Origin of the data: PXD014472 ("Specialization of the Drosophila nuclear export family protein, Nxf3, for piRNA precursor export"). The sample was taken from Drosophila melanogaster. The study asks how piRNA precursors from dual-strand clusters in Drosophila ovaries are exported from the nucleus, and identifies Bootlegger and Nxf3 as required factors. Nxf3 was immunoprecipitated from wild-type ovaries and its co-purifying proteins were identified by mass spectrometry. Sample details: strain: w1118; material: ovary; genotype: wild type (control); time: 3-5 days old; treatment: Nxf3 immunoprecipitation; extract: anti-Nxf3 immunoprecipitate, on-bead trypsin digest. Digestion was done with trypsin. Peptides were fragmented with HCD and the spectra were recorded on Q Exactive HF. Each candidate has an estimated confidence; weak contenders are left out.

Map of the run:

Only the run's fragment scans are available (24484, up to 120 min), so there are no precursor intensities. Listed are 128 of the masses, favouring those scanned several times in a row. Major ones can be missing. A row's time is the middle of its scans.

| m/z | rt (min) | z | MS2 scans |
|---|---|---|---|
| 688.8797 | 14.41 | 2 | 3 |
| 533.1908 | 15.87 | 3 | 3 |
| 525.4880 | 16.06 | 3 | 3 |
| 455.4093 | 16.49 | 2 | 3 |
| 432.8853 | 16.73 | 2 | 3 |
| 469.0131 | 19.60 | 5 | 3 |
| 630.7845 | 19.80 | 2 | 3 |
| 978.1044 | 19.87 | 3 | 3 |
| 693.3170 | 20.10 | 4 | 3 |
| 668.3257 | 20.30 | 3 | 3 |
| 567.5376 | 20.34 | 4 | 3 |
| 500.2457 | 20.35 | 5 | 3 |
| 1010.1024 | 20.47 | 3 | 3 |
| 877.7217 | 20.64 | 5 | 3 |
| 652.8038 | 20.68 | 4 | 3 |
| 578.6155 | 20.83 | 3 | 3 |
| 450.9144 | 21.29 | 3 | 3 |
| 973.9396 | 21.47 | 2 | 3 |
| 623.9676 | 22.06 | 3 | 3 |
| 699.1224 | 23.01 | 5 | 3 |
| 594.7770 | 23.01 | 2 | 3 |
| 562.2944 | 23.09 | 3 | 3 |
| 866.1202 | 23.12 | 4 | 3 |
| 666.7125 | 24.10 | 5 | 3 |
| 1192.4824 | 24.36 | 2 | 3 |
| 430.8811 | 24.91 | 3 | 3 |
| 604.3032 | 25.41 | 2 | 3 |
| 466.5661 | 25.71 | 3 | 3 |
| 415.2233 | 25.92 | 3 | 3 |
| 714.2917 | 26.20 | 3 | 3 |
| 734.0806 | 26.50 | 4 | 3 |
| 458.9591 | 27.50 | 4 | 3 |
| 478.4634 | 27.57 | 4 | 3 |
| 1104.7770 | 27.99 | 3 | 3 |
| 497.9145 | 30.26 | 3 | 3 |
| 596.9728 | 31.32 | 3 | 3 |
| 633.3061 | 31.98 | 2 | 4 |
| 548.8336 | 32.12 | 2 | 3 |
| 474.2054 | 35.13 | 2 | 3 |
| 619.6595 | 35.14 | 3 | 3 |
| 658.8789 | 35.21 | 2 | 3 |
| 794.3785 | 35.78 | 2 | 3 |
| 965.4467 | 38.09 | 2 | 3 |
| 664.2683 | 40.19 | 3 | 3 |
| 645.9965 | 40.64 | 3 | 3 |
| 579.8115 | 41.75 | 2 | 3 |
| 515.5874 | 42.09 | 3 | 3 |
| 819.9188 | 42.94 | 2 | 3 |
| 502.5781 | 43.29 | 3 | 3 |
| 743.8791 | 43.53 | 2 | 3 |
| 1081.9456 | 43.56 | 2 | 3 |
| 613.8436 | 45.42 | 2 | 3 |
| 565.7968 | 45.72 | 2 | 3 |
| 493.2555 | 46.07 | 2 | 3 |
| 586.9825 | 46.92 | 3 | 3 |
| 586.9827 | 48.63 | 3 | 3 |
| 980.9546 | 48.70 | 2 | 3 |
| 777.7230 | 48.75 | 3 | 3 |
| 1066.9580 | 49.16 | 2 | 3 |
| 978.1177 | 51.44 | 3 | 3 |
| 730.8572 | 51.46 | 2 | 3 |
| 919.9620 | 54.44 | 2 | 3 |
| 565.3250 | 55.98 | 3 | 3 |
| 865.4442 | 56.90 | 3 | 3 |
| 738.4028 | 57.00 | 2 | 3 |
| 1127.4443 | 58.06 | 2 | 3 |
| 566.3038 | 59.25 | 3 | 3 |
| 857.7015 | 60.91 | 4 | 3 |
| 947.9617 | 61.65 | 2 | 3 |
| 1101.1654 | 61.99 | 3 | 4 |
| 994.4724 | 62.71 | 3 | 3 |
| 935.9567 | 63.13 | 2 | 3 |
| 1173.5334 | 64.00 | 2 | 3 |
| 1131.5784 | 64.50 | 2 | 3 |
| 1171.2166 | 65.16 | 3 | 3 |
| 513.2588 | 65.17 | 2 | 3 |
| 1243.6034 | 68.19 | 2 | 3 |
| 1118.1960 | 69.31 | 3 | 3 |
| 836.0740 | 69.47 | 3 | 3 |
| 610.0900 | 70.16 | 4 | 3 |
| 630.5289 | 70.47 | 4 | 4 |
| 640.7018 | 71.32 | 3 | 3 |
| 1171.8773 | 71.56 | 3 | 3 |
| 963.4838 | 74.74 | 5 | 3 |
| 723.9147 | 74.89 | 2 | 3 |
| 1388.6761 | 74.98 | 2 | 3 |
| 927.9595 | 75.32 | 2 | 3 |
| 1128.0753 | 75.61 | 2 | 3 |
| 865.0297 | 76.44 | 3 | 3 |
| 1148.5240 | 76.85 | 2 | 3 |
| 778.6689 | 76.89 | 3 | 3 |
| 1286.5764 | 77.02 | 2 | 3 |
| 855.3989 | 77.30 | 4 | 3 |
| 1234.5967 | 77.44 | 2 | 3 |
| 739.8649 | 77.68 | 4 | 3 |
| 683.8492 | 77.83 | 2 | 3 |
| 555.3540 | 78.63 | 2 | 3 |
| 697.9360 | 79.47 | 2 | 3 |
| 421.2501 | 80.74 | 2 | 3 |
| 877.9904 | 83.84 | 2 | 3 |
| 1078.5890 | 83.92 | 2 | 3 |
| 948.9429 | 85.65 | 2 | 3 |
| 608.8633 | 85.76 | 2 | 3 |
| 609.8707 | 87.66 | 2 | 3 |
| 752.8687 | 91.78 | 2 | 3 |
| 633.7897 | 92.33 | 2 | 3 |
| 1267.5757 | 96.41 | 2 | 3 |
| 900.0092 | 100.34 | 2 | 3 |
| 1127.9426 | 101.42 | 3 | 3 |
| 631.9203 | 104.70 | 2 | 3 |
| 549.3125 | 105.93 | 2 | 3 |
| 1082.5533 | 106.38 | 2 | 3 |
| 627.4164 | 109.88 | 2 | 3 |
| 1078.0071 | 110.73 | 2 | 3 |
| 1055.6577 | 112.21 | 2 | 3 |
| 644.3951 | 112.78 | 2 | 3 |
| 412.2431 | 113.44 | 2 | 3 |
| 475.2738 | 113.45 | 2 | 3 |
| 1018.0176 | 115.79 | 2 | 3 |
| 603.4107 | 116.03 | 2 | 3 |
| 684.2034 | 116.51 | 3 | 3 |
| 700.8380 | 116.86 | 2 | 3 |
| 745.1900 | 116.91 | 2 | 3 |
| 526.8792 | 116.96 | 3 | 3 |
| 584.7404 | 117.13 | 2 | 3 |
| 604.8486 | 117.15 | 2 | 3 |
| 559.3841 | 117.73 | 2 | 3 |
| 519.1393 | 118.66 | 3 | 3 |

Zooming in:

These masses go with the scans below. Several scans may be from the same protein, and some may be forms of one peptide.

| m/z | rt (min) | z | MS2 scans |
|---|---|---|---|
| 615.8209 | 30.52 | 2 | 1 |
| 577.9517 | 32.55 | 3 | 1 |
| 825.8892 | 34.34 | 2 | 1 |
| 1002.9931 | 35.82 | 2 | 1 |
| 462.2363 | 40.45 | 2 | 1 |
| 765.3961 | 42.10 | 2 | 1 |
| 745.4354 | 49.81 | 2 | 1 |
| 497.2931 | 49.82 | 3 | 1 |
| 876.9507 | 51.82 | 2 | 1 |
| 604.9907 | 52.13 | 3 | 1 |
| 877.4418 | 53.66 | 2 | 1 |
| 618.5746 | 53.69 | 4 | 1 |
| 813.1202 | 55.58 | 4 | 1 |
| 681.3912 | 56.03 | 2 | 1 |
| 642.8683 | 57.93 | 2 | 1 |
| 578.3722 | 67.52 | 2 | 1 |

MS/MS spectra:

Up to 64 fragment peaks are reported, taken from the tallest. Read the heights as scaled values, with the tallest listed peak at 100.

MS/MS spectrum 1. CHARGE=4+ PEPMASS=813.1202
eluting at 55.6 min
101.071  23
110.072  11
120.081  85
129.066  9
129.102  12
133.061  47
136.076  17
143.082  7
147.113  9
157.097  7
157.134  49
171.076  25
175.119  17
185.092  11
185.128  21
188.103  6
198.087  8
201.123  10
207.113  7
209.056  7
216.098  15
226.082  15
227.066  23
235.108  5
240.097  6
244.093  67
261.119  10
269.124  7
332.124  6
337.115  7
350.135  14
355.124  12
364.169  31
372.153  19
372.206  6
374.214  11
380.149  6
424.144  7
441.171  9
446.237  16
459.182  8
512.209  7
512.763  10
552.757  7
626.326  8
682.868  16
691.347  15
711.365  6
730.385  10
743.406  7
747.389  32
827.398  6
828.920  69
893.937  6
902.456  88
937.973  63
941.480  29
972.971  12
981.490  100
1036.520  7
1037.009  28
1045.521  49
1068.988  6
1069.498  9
Candidate: AIFSDLEDGYGLNHEYMSHEEVYNSTVK at M+2
Reliability: about even, 45%
Protein: Acyl-coenzyme A oxidase (Acox57D-d, Q9W2G8), if the peptide is right
Explained peaks: 110.072: immonium H, 120.081: immonium F, 129.102: y1-H2O, 136.076: immonium Y, 147.113: y1, 157.134: a2, 185.128: b2, 711.365: y6, 1068.988: y18++, 1069.498: y18++ isotope

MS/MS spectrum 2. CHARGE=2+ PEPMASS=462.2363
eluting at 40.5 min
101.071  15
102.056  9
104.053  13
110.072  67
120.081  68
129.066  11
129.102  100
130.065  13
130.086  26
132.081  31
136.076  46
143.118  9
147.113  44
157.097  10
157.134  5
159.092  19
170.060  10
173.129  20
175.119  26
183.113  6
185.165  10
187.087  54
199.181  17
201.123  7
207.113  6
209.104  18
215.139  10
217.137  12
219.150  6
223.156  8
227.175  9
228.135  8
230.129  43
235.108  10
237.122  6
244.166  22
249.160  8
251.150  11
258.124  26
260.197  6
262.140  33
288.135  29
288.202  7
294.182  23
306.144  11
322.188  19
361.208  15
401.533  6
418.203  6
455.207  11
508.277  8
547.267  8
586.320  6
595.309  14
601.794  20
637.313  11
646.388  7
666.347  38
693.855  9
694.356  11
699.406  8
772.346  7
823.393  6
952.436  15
Candidate: AWASFVDK
Reliability: almost certain, 99%
Protein: Acyl-coenzyme A oxidase (Acox57D-d, Q9W2G8)
Explained peaks: 120.081: immonium F, 129.102: y1-H2O, 130.086: y1-NH3, 147.113: y1, 159.092: immonium W, 230.129: a2, 258.124: b2, 262.140: y2, 288.135: internal ASF-H2O, 306.144: internal ASF, 361.208: y3, 418.203: y7-NH3++, 508.277: y4, 595.309: y5, 666.347: y6

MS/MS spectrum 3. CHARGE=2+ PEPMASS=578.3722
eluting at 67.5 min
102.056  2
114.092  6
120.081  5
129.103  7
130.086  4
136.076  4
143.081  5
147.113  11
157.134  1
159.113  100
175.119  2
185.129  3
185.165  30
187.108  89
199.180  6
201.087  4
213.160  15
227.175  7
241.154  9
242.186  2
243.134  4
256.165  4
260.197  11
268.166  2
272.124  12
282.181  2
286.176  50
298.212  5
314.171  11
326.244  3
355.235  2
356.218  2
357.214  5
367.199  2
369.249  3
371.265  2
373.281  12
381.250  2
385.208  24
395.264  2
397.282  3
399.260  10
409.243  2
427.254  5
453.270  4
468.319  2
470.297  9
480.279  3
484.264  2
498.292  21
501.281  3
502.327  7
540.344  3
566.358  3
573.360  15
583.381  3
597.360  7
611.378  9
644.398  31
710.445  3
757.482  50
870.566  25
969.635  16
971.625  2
Candidate: SVVILAAELLK
Reliability: almost certain, 99%
Protein: T-complex protein 1 subunit alpha (CCT1, P12613)
Explained peaks: 102.056: immonium E, 129.103: y1-H2O, 130.086: y1-NH3, 143.081: internal AA, 147.113: y1, 157.134: internal LA-CO, 159.113: a2, 185.129: internal LA, 185.165: internal VI-CO, 187.108: b2, 199.180: internal IL-CO, 201.087: internal AE, 213.160: internal VI, 227.175: internal IL, 242.186: y2-H2O, 243.134: internal EL, 256.165: internal LAA, 260.197: y2, 268.166: b3-H2O, 272.124: internal AAE, 286.176: b3, 298.212: internal ILA, 314.171: internal AEL, 326.244: internal VIL, 356.218: internal ELL, 369.249: internal ILAA, 371.265: a4, 373.281: y3, 381.250: b4-H2O, 385.208: internal LAAE, 397.282: internal VILA, 399.260: b4, 427.254: internal AELL, 502.327: y4, 573.360: y5, 583.381: b6, 644.398: y6, 757.482: y7, 870.566: y8, 969.635: y9

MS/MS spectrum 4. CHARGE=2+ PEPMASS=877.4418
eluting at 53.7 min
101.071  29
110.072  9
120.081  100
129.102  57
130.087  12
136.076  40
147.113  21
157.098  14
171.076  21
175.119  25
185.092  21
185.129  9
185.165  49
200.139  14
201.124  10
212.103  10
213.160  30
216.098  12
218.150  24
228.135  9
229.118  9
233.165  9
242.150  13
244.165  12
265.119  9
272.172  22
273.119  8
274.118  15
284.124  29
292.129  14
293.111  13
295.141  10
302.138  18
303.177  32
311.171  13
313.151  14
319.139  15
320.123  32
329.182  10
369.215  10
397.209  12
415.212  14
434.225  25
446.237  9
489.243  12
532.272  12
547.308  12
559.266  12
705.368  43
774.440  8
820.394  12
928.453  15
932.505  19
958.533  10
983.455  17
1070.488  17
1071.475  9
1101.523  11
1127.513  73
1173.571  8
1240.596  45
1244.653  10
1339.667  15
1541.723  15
Candidate: VLN[+0.9840]SVLGSYDGNVYPR
Reliability: almost certain, 98%
Protein: Acyl-coenzyme A oxidase (Acox57D-d, Q9W2G8)
Explained peaks: 136.076: immonium Y, 175.119: y1, 185.165: a2, 213.160: b2, 272.172: y2, 397.209: b4-H2O, 705.368: y6, 820.394: y7, 983.455: y8, 1070.488: y9, 1127.513: y10, 1240.596: y11, 1339.667: y12, 1541.723: y14

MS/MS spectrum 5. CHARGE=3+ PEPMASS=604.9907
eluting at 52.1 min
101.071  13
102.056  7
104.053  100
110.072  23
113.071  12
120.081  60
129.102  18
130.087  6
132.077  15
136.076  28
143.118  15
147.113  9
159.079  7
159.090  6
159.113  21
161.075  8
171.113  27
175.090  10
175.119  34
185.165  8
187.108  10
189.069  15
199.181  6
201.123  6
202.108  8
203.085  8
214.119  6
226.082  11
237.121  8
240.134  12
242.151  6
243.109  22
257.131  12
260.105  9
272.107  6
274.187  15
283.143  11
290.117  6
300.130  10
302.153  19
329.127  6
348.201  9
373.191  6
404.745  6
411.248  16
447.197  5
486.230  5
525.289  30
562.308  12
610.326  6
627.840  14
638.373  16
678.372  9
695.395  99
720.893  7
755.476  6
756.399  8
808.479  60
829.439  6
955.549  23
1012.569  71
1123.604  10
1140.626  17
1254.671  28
Candidate: LGMASVNQGFLGLNHVR
Reliability: almost certain, 99%
Protein: Acyl-coenzyme A oxidase (Acox57D-d, Q9W2G8)
Explained peaks: 101.071: immonium Q, 104.053: immonium M, 110.072: immonium H, 120.081: immonium F, 143.118: a2, 159.113: internal SV-CO, 161.075: internal GM-CO, 171.113: b2, 175.090: internal MA-CO, 175.119: y1, 187.108: internal SV, 189.069: internal GM, 203.085: internal MA, 214.119: internal VN, 243.109: internal NQ, 260.105: internal GMA, 272.107: internal MAS-H2O, 274.187: y2, 290.117: internal MAS, 300.130: internal NQG, 302.153: b3, 348.201: y6++, 373.191: b4, 404.745: y7++, 411.248: y3, 447.197: internal NQGF, 525.289: y4, 562.308: y10-NH3++, 627.840: y11++, 638.373: y5, 678.372: y6-NH3, 695.395: y6, 720.893: y13++, 808.479: y7, 955.549: y8, 1012.569: y9, 1123.604: y10-NH3, 1140.626: y10, 1254.671: y11

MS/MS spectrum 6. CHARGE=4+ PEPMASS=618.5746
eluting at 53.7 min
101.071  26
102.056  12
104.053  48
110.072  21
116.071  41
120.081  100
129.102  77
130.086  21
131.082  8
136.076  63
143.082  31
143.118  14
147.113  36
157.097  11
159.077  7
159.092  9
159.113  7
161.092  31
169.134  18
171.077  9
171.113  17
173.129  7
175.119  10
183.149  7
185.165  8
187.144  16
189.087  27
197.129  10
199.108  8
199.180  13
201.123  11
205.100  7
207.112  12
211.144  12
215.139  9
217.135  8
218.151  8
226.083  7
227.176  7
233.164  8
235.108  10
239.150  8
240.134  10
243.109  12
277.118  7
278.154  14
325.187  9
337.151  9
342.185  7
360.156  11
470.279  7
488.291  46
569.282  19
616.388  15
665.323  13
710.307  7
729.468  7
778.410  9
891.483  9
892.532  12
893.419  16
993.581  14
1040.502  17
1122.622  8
Candidate: STMNQKPVQTSFETYLKPLMK
Reliability: almost certain, 99%
Protein: Acyl-coenzyme A oxidase (Acox57D-d, Q9W2G8)
Explained peaks: 101.071: immonium Q, 102.056: immonium E, 104.053: immonium M, 120.081: immonium F, 129.102: y1-H2O, 130.086: y1-NH3, 136.076: immonium Y, 147.113: y1, 161.092: a2, 169.134: internal PV-CO, 171.077: b2-H2O, 183.149: internal PL-CO, 189.087: b2, 197.129: internal PV, 207.112: internal SF-CO, 211.144: internal PL, 235.108: internal SF, 243.109: internal NQ, 277.118: internal FE, 278.154: y2, 325.187: internal PVQ, 337.151: b6-NH3++, 342.185: internal PLM, 470.279: y4-H2O, 488.291: y4, 616.388: y5, 729.468: y6, 891.483: y15++, 892.532: y7, 993.581: y8, 1122.622: y9

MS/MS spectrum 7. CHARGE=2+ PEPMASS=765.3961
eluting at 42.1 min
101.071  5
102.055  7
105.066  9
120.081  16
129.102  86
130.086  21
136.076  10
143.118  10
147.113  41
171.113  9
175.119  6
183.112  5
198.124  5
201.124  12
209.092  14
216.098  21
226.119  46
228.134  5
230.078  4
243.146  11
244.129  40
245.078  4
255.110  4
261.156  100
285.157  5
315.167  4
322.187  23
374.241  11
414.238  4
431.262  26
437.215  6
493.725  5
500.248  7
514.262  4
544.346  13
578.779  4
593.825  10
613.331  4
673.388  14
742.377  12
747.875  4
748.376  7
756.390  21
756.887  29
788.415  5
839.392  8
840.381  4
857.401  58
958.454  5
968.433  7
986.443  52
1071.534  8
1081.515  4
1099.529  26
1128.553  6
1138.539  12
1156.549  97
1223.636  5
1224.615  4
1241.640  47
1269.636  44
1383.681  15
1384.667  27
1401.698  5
Candidate: EVDRLEDELGINK
Reliability: almost certain, 99%
Protein: a variant or close relative of Tropomyosin-2 (Tm2, P09491)
Explained peaks: 102.055: a1, 129.102: y1-H2O, 130.086: y1-NH3, 143.118: internal LG-CO, 147.113: y1, 171.113: internal LG, 201.124: a2, 228.134: internal IN, 243.146: y2-H2O, 244.129: y2-NH3, 245.078: internal ED, 261.156: y2, 285.157: internal GIN, 374.241: y3, 414.238: y4-NH3, 431.262: y4, 493.725: b8++, 500.248: b4, 514.262: internal DRLE, 544.346: y5, 578.779: b10++, 593.825: y10++, 613.331: b5, 673.388: y6, 742.377: b6, 756.390: parent-H2O++, 756.887: parent-NH3++, 788.415: y7, 839.392: b7-H2O, 840.381: b7-NH3, 857.401: b7, 958.454: a8, 968.433: b8-H2O, 986.443: b8, 1071.534: a9, 1081.515: b9-H2O, 1099.529: b9, 1128.553: a10, 1138.539: b10-H2O, 1156.549: b10, 1241.640: a11, 1269.636: b11, 1383.681: b12

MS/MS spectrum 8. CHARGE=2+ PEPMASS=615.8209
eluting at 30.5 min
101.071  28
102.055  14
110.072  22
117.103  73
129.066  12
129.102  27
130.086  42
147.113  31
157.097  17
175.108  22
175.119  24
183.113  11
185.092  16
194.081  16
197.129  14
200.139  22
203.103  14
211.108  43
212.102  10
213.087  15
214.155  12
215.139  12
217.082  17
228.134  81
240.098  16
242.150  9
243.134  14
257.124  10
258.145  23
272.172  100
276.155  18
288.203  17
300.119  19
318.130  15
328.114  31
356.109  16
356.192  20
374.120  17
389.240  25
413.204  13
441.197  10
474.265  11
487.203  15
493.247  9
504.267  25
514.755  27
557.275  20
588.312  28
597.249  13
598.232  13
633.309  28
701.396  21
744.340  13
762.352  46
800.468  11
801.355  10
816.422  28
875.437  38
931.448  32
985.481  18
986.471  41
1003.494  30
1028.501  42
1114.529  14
Candidate: VQQIEEDLEK
Reliability: highly likely, 90%
Protein: Tropomyosin-2 (Tm2, P09491)
Explained peaks: 101.071: immonium Q, 102.055: immonium E, 129.102: y1-H2O, 130.086: y1-NH3, 147.113: y1, 200.139: a2, 211.108: b2-NH3, 228.134: b2, 258.145: y2-H2O, 276.155: y2, 356.109: internal EED-H2O, 356.192: b3, 374.120: internal EED, 389.240: y3, 487.203: internal IEED, 493.247: y8-H2O++, 504.267: y4, 557.275: y9-H2O++, 633.309: y5, 744.340: y6-H2O, 762.352: y6, 875.437: y7, 985.481: y8-H2O, 986.471: y8-NH3, 1003.494: y8, 1114.529: y9-NH3

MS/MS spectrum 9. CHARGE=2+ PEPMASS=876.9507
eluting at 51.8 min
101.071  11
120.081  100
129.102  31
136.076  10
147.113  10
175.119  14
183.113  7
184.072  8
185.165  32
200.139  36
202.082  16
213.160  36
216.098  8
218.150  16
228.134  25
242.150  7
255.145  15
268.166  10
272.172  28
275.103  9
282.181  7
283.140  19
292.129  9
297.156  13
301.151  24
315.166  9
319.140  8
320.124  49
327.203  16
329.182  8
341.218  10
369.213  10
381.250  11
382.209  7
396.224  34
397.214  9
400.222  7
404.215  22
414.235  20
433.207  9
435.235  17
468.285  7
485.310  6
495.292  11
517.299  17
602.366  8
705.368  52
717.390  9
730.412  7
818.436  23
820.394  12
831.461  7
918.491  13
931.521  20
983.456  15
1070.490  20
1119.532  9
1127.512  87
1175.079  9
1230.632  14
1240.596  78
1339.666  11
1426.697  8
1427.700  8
Relative to scan 4, this peptide measures about 0.98 Da lighter. Shared peaks include that scan's y2, y6, y7, y8, y9, y10, y11 and y12.
Candidate: VLNSVLGSYDGNVYPR
Reliability: almost certain, 99%
Protein: Acyl-coenzyme A oxidase (Acox57D-d, Q9W2G8)
Explained peaks: 136.076: immonium Y, 175.119: y1, 184.072: internal NS-H2O, 185.165: a2, 200.139: internal LN-CO, 202.082: internal NS, 213.160: b2, 228.134: internal LN, 255.145: y2-NH3, 272.172: y2, 283.140: internal NSV-H2O, 297.156: internal LNS-H2O, 301.151: internal NSV, 315.166: internal LNS, 327.203: b3, 396.224: b4-H2O, 414.235: b4, 435.235: y3, 495.292: b5-H2O, 705.368: y6, 820.394: y7, 983.456: y8, 1070.490: y9, 1127.512: y10, 1240.596: y11, 1339.666: y12, 1426.697: y13, 1427.700: y13 isotope

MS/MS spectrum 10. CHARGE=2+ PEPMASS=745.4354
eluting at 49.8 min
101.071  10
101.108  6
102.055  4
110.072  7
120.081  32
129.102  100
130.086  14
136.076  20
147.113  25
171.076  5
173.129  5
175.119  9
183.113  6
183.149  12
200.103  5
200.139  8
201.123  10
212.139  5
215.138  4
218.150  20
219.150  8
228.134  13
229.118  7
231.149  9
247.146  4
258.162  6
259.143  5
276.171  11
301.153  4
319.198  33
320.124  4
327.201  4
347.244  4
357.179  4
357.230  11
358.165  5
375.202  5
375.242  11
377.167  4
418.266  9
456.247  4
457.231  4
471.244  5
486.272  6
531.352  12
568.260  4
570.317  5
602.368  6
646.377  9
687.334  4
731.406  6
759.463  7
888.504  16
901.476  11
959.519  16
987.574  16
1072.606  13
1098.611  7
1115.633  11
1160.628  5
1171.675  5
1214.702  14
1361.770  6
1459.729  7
Candidate: KFVQVEIDLVTAK
Reliability: almost certain, 99%
Protein: Tropomyosin-2 (Tm2, P09491)
Explained peaks: 101.071: immonium Q, 101.108: a1, 102.055: immonium E, 120.081: immonium F, 129.102: y1-H2O, 130.086: y1-NH3, 147.113: y1, 200.139: y2-H2O, 201.123: y2-NH3, 218.150: y2, 219.150: internal FV-CO, 228.134: internal VQ, 229.118: internal VE, 247.146: internal FV, 258.162: b2-H2O, 259.143: b2-NH3, 276.171: b2, 319.198: y3, 327.201: internal VQV, 347.244: a3, 357.179: internal QVE, 357.230: b3-H2O, 375.202: internal FVQ, 375.242: b3, 418.266: y4, 456.247: internal VQVE, 457.231: internal VEID, 471.244: internal EIDL, 486.272: b4-NH3, 531.352: y5, 602.368: b5, 646.377: y6, 731.406: b6, 759.463: y7, 888.504: y8, 959.519: b8, 987.574: y9, 1072.606: b9, 1098.611: y10-NH3, 1115.633: y10, 1171.675: b10, 1214.702: y11, 1361.770: y12

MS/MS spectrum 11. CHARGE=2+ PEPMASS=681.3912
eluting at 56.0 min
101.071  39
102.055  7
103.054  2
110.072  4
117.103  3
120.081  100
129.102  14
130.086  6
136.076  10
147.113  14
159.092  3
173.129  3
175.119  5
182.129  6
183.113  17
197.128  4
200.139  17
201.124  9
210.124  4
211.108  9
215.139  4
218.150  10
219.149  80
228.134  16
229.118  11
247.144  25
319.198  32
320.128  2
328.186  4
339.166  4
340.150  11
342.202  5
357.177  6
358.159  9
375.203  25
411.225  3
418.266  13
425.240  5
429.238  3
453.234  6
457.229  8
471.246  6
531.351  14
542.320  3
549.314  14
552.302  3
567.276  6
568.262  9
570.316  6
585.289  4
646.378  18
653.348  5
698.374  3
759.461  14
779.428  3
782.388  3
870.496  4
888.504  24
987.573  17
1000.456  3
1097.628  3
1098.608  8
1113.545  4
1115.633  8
Against scan 10, this peptide measures about 128.09 Da lighter. Shared peaks include that scan's y3, y4, y5, y6, y7, y8, y9 and y10.
Candidate: FVQVEIDLVTAK
Reliability: almost certain, 99%
Protein: Tropomyosin-2 (Tm2, P09491)
Explained peaks: 101.071: immonium Q, 102.055: immonium E, 120.081: immonium F, 129.102: y1-H2O, 130.086: y1-NH3, 147.113: y1, 200.139: y2-H2O, 201.124: y2-NH3, 211.108: internal VE-H2O, 218.150: y2, 219.149: a2, 228.134: internal VQ, 229.118: internal VE, 247.144: b2, 319.198: y3, 328.186: internal DLV, 339.166: internal QVE-H2O, 340.150: internal EID-H2O, 342.202: internal VEI, 357.177: internal QVE, 358.159: internal EID, 375.203: b3, 418.266: y4, 429.238: internal DLVT, 457.229: internal VEID, 471.246: internal EIDL, 531.351: y5, 549.314: y10-H2O++, 646.378: y6, 759.461: y7, 870.496: y8-H2O, 888.504: y8, 987.573: y9, 1097.628: y10-H2O, 1098.608: y10-NH3, 1115.633: y10

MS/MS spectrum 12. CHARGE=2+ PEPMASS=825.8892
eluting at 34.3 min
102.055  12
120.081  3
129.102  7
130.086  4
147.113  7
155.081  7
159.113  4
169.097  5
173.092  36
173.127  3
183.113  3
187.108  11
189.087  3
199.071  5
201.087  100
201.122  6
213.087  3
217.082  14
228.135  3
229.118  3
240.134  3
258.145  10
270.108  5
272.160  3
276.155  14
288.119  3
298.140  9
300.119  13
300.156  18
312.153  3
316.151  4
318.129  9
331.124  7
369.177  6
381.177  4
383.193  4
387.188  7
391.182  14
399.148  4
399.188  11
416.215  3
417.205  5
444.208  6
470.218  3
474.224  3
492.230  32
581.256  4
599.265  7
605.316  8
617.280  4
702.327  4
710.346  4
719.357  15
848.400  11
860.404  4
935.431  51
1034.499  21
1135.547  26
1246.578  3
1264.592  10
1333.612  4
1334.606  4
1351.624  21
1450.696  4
Candidate: AEVSETVSENITDEK
Reliability: more likely than not, 75%
Explained peaks: 102.055: immonium E, 129.102: y1-H2O, 130.086: y1-NH3, 147.113: y1, 159.113: internal VS-CO, 169.097: internal VS-H2O, 173.092: a2, 173.127: internal TV-CO, 183.113: internal TV-H2O, 187.108: internal VS, 189.087: internal SE-CO, 199.071: internal SE-H2O, 201.087: b2, 201.122: internal TV, 217.082: internal SE, 228.135: internal NI, 229.118: internal EV, 258.145: y2-H2O, 272.160: a3, 276.155: y2, 298.140: internal EVS-H2O, 300.119: internal SET-H2O, 300.156: b3, 316.151: internal EVS, 318.129: internal SET, 331.124: internal SEN, 369.177: b4-H2O, 387.188: b4, 391.182: y3, 444.208: internal SENI, 474.224: y4-H2O, 492.230: y4, 599.265: b6-H2O, 605.316: y5, 617.280: b6, 702.327: y6-NH3, 719.357: y6, 848.400: y7, 935.431: y8, 1034.499: y9, 1135.547: y10, 1246.578: y11-H2O, 1264.592: y11, 1333.612: y12-H2O, 1334.606: y12-NH3, 1351.624: y12, 1450.696: y13

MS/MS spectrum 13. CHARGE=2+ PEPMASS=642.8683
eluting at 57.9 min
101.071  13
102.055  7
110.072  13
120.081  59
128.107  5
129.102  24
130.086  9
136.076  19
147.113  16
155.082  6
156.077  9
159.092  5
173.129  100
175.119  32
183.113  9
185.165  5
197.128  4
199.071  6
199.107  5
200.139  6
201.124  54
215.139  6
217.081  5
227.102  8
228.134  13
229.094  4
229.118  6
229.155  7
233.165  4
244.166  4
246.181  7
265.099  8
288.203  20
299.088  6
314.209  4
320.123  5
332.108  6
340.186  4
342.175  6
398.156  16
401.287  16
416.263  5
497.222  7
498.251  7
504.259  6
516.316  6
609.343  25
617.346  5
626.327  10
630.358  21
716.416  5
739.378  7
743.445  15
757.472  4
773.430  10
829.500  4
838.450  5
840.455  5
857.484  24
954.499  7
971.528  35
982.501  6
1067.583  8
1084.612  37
Candidate: TVLNNLNDILR
Reliability: almost certain, 99%
Protein: Acyl-coenzyme A oxidase (Acox57D-d, Q9W2G8)
Explained peaks: 173.129: a2, 175.119: y1, 183.113: b2-H2O, 200.139: internal LN-CO, 201.124: b2, 228.134: internal LN, 229.094: internal NN, 229.118: internal DI, 288.203: y2, 314.209: b3, 342.175: internal LNN, 401.287: y3, 516.316: y4, 630.358: y5, 743.445: y6, 840.455: y7-NH3, 857.484: y7, 954.499: y8-NH3, 971.528: y8, 1067.583: y9-NH3, 1084.612: y9

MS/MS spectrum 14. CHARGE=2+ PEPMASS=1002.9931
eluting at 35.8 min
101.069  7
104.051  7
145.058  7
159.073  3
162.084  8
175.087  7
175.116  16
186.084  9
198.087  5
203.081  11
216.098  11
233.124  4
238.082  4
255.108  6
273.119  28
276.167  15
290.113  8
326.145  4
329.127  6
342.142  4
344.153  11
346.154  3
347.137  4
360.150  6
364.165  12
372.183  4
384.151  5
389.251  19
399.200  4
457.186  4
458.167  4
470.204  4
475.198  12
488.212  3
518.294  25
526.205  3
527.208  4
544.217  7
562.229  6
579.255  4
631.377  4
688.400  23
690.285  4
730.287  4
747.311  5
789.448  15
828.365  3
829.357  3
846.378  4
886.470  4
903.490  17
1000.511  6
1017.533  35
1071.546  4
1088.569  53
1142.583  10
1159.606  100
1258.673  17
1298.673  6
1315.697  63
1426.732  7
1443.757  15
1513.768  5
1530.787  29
Candidate: MASGQSQGVAANNTGIELTR
Reliability: almost certain, 99%
Protein: Acyl-coenzyme A oxidase (Acox57D-d, Q9W2G8)
Explained peaks: 104.051: immonium M, 198.087: internal QS-H2O, 216.098: internal QS, 255.108: internal SGQ-H2O, 273.119: internal SGQ, 276.167: y2, 329.127: b4-H2O, 347.137: b4, 360.150: internal SGQS, 389.251: y3, 457.186: b5-H2O, 458.167: b5-NH3, 475.198: b5, 518.294: y4, 544.217: b6-H2O, 562.229: b6, 631.377: y5, 688.400: y6, 690.285: b7, 730.287: b8-NH3, 747.311: b8, 789.448: y7, 828.365: b9-H2O, 829.357: b9-NH3, 846.378: b9, 886.470: y8-NH3, 903.490: y8, 1000.511: y9-NH3, 1017.533: y9, 1071.546: y10-NH3, 1088.569: y10, 1142.583: y11-NH3, 1159.606: y11, 1258.673: y12, 1298.673: y13-NH3, 1315.697: y13, 1426.732: y14-NH3, 1443.757: y14, 1513.768: y15-NH3, 1530.787: y15

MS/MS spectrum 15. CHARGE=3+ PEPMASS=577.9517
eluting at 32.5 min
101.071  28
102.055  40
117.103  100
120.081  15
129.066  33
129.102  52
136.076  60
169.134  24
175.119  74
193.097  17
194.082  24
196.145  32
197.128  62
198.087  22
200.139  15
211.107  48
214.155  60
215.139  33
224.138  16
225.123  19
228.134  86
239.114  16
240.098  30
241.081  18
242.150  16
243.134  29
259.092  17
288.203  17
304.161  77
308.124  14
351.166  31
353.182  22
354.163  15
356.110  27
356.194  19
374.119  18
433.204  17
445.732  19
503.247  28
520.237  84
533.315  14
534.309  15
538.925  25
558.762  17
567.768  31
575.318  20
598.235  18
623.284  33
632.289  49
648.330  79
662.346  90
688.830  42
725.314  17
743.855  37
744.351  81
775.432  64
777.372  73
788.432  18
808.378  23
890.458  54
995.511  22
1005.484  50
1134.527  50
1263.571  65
Relative to scan 8, the neutral mass is about 501.21 Da heavier. Shared peaks include scan 8's b2 and b3. Moved by the same mass: that scan's y1 to 648.330 (y5 here), y2 to 777.372 (y6 here), y3 to 890.458 (y7 here), y4 to 1005.484 (y8 here), y5 to 1134.527 (y9 here).
Candidate: VQQIEEDLEKSEER
Reliability: almost certain, 99%
Protein: Tropomyosin-2 (Tm2, P09491)
Explained peaks: 101.071: immonium Q, 102.055: immonium E, 175.119: y1, 200.139: a2, 211.107: b2-NH3, 214.155: internal QI-CO, 215.139: internal IE-CO, 225.123: internal IE-H2O, 228.134: b2, 241.081: internal EE-H2O, 242.150: internal QI, 243.134: internal IE, 259.092: internal EE, 304.161: y2, 356.110: internal EED-H2O, 356.194: b3, 374.119: internal EED, 433.204: y3, 445.732: y7++, 503.247: y8++, 520.237: y4, 558.762: y9-H2O++, 567.768: y9++, 623.284: y10-H2O++, 632.289: y10++, 648.330: y5, 688.830: y11++, 743.855: y12-H2O++, 744.351: y12-NH3++, 777.372: y6, 808.378: y13-NH3++, 890.458: y7, 1005.484: y8, 1134.527: y9, 1263.571: y10

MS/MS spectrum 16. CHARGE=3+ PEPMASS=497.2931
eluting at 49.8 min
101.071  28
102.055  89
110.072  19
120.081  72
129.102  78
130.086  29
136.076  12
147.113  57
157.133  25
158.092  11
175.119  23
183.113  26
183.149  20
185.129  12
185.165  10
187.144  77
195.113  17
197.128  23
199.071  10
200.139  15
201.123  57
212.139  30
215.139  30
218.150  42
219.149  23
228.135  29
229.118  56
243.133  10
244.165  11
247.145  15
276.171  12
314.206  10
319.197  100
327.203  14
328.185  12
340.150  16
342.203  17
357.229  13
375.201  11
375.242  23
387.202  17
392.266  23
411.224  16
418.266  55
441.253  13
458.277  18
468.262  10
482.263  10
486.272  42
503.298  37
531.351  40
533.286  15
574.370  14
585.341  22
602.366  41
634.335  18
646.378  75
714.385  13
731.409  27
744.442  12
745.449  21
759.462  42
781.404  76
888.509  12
Same neutral mass as scan 10, at another charge and at about the same time. Recurring here: scan 10's y1, y2, y3, y4, y5, y6, y7 and y8.
Candidate: KFVQVEIDLVTAK
Reliability: almost certain, 99%
Protein: Tropomyosin-2 (Tm2, P09491)
Explained peaks: 101.071: immonium Q, 102.055: immonium E, 120.081: immonium F, 129.102: y1-H2O, 130.086: y1-NH3, 147.113: y1, 200.139: y2-H2O, 201.123: y2-NH3, 215.139: internal EI-CO, 218.150: y2, 219.149: internal FV-CO, 228.135: internal VQ, 229.118: internal VE, 243.133: internal EI, 247.145: internal FV, 276.171: b2, 314.206: internal LVT, 319.197: y3, 327.203: internal VQV, 328.185: internal DLV, 342.203: internal VEI, 357.229: b3-H2O, 375.201: internal FVQ, 375.242: b3, 418.266: y4, 486.272: b4-NH3, 503.298: b4, 531.351: y5, 574.370: a5, 585.341: b5-NH3, 602.366: b5, 646.378: y6, 714.385: b6-NH3, 731.409: b6, 759.462: y7, 888.509: y8

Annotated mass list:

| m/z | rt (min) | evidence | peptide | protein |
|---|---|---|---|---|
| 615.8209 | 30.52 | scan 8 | VQQIEEDLEK | Tm2 |
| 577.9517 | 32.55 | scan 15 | VQQIEEDLEKSEER | Tm2 |
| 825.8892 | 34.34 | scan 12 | AEVSETVSENITDEK (uncertain) | - |
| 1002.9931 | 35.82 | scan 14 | MASGQSQGVAANNTGIELTR | Acox57D-d |
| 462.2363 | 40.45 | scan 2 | AWASFVDK | Acox57D-d |
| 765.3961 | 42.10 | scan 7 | EVDRLEDELGINK | a variant or close relative of Tm2 |
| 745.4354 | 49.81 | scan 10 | KFVQVEIDLVTAK | Tm2 |
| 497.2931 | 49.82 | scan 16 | KFVQVEIDLVTAK | Tm2 |
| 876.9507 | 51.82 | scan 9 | VLNSVLGSYDGNVYPR | Acox57D-d |
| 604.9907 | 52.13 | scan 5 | LGMASVNQGFLGLNHVR | Acox57D-d |
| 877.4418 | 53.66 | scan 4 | VLN[+0.9840]SVLGSYDGNVYPR | Acox57D-d |
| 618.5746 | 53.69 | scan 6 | STMNQKPVQTSFETYLKPLMK | Acox57D-d |
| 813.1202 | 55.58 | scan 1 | AIFSDLEDGYGLNHEYMSHEEVYNSTVK at M+2 (only a guess) | Acox57D-d, if the peptide is right |
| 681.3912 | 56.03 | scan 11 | FVQVEIDLVTAK | Tm2 |
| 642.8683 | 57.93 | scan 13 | TVLNNLNDILR | Acox57D-d |
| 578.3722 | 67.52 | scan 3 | SVVILAAELLK | CCT1 |

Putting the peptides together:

- Scans 2, 4, 5, 6, 9, 13 and 14: 6 peptides of Acyl-coenzyme A oxidase (Acox57D-d, Q9W2G8). These scans cover residues 250-266, 458-465, 517-536, 581-591, 631-646 and 654-674 of its 677 residues. Scan 1 may belong here too.
- Scans 7, 8, 10, 11, 15 and 16: 5 peptides of Tropomyosin-2 (Tm2, P09491) or of its close relatives.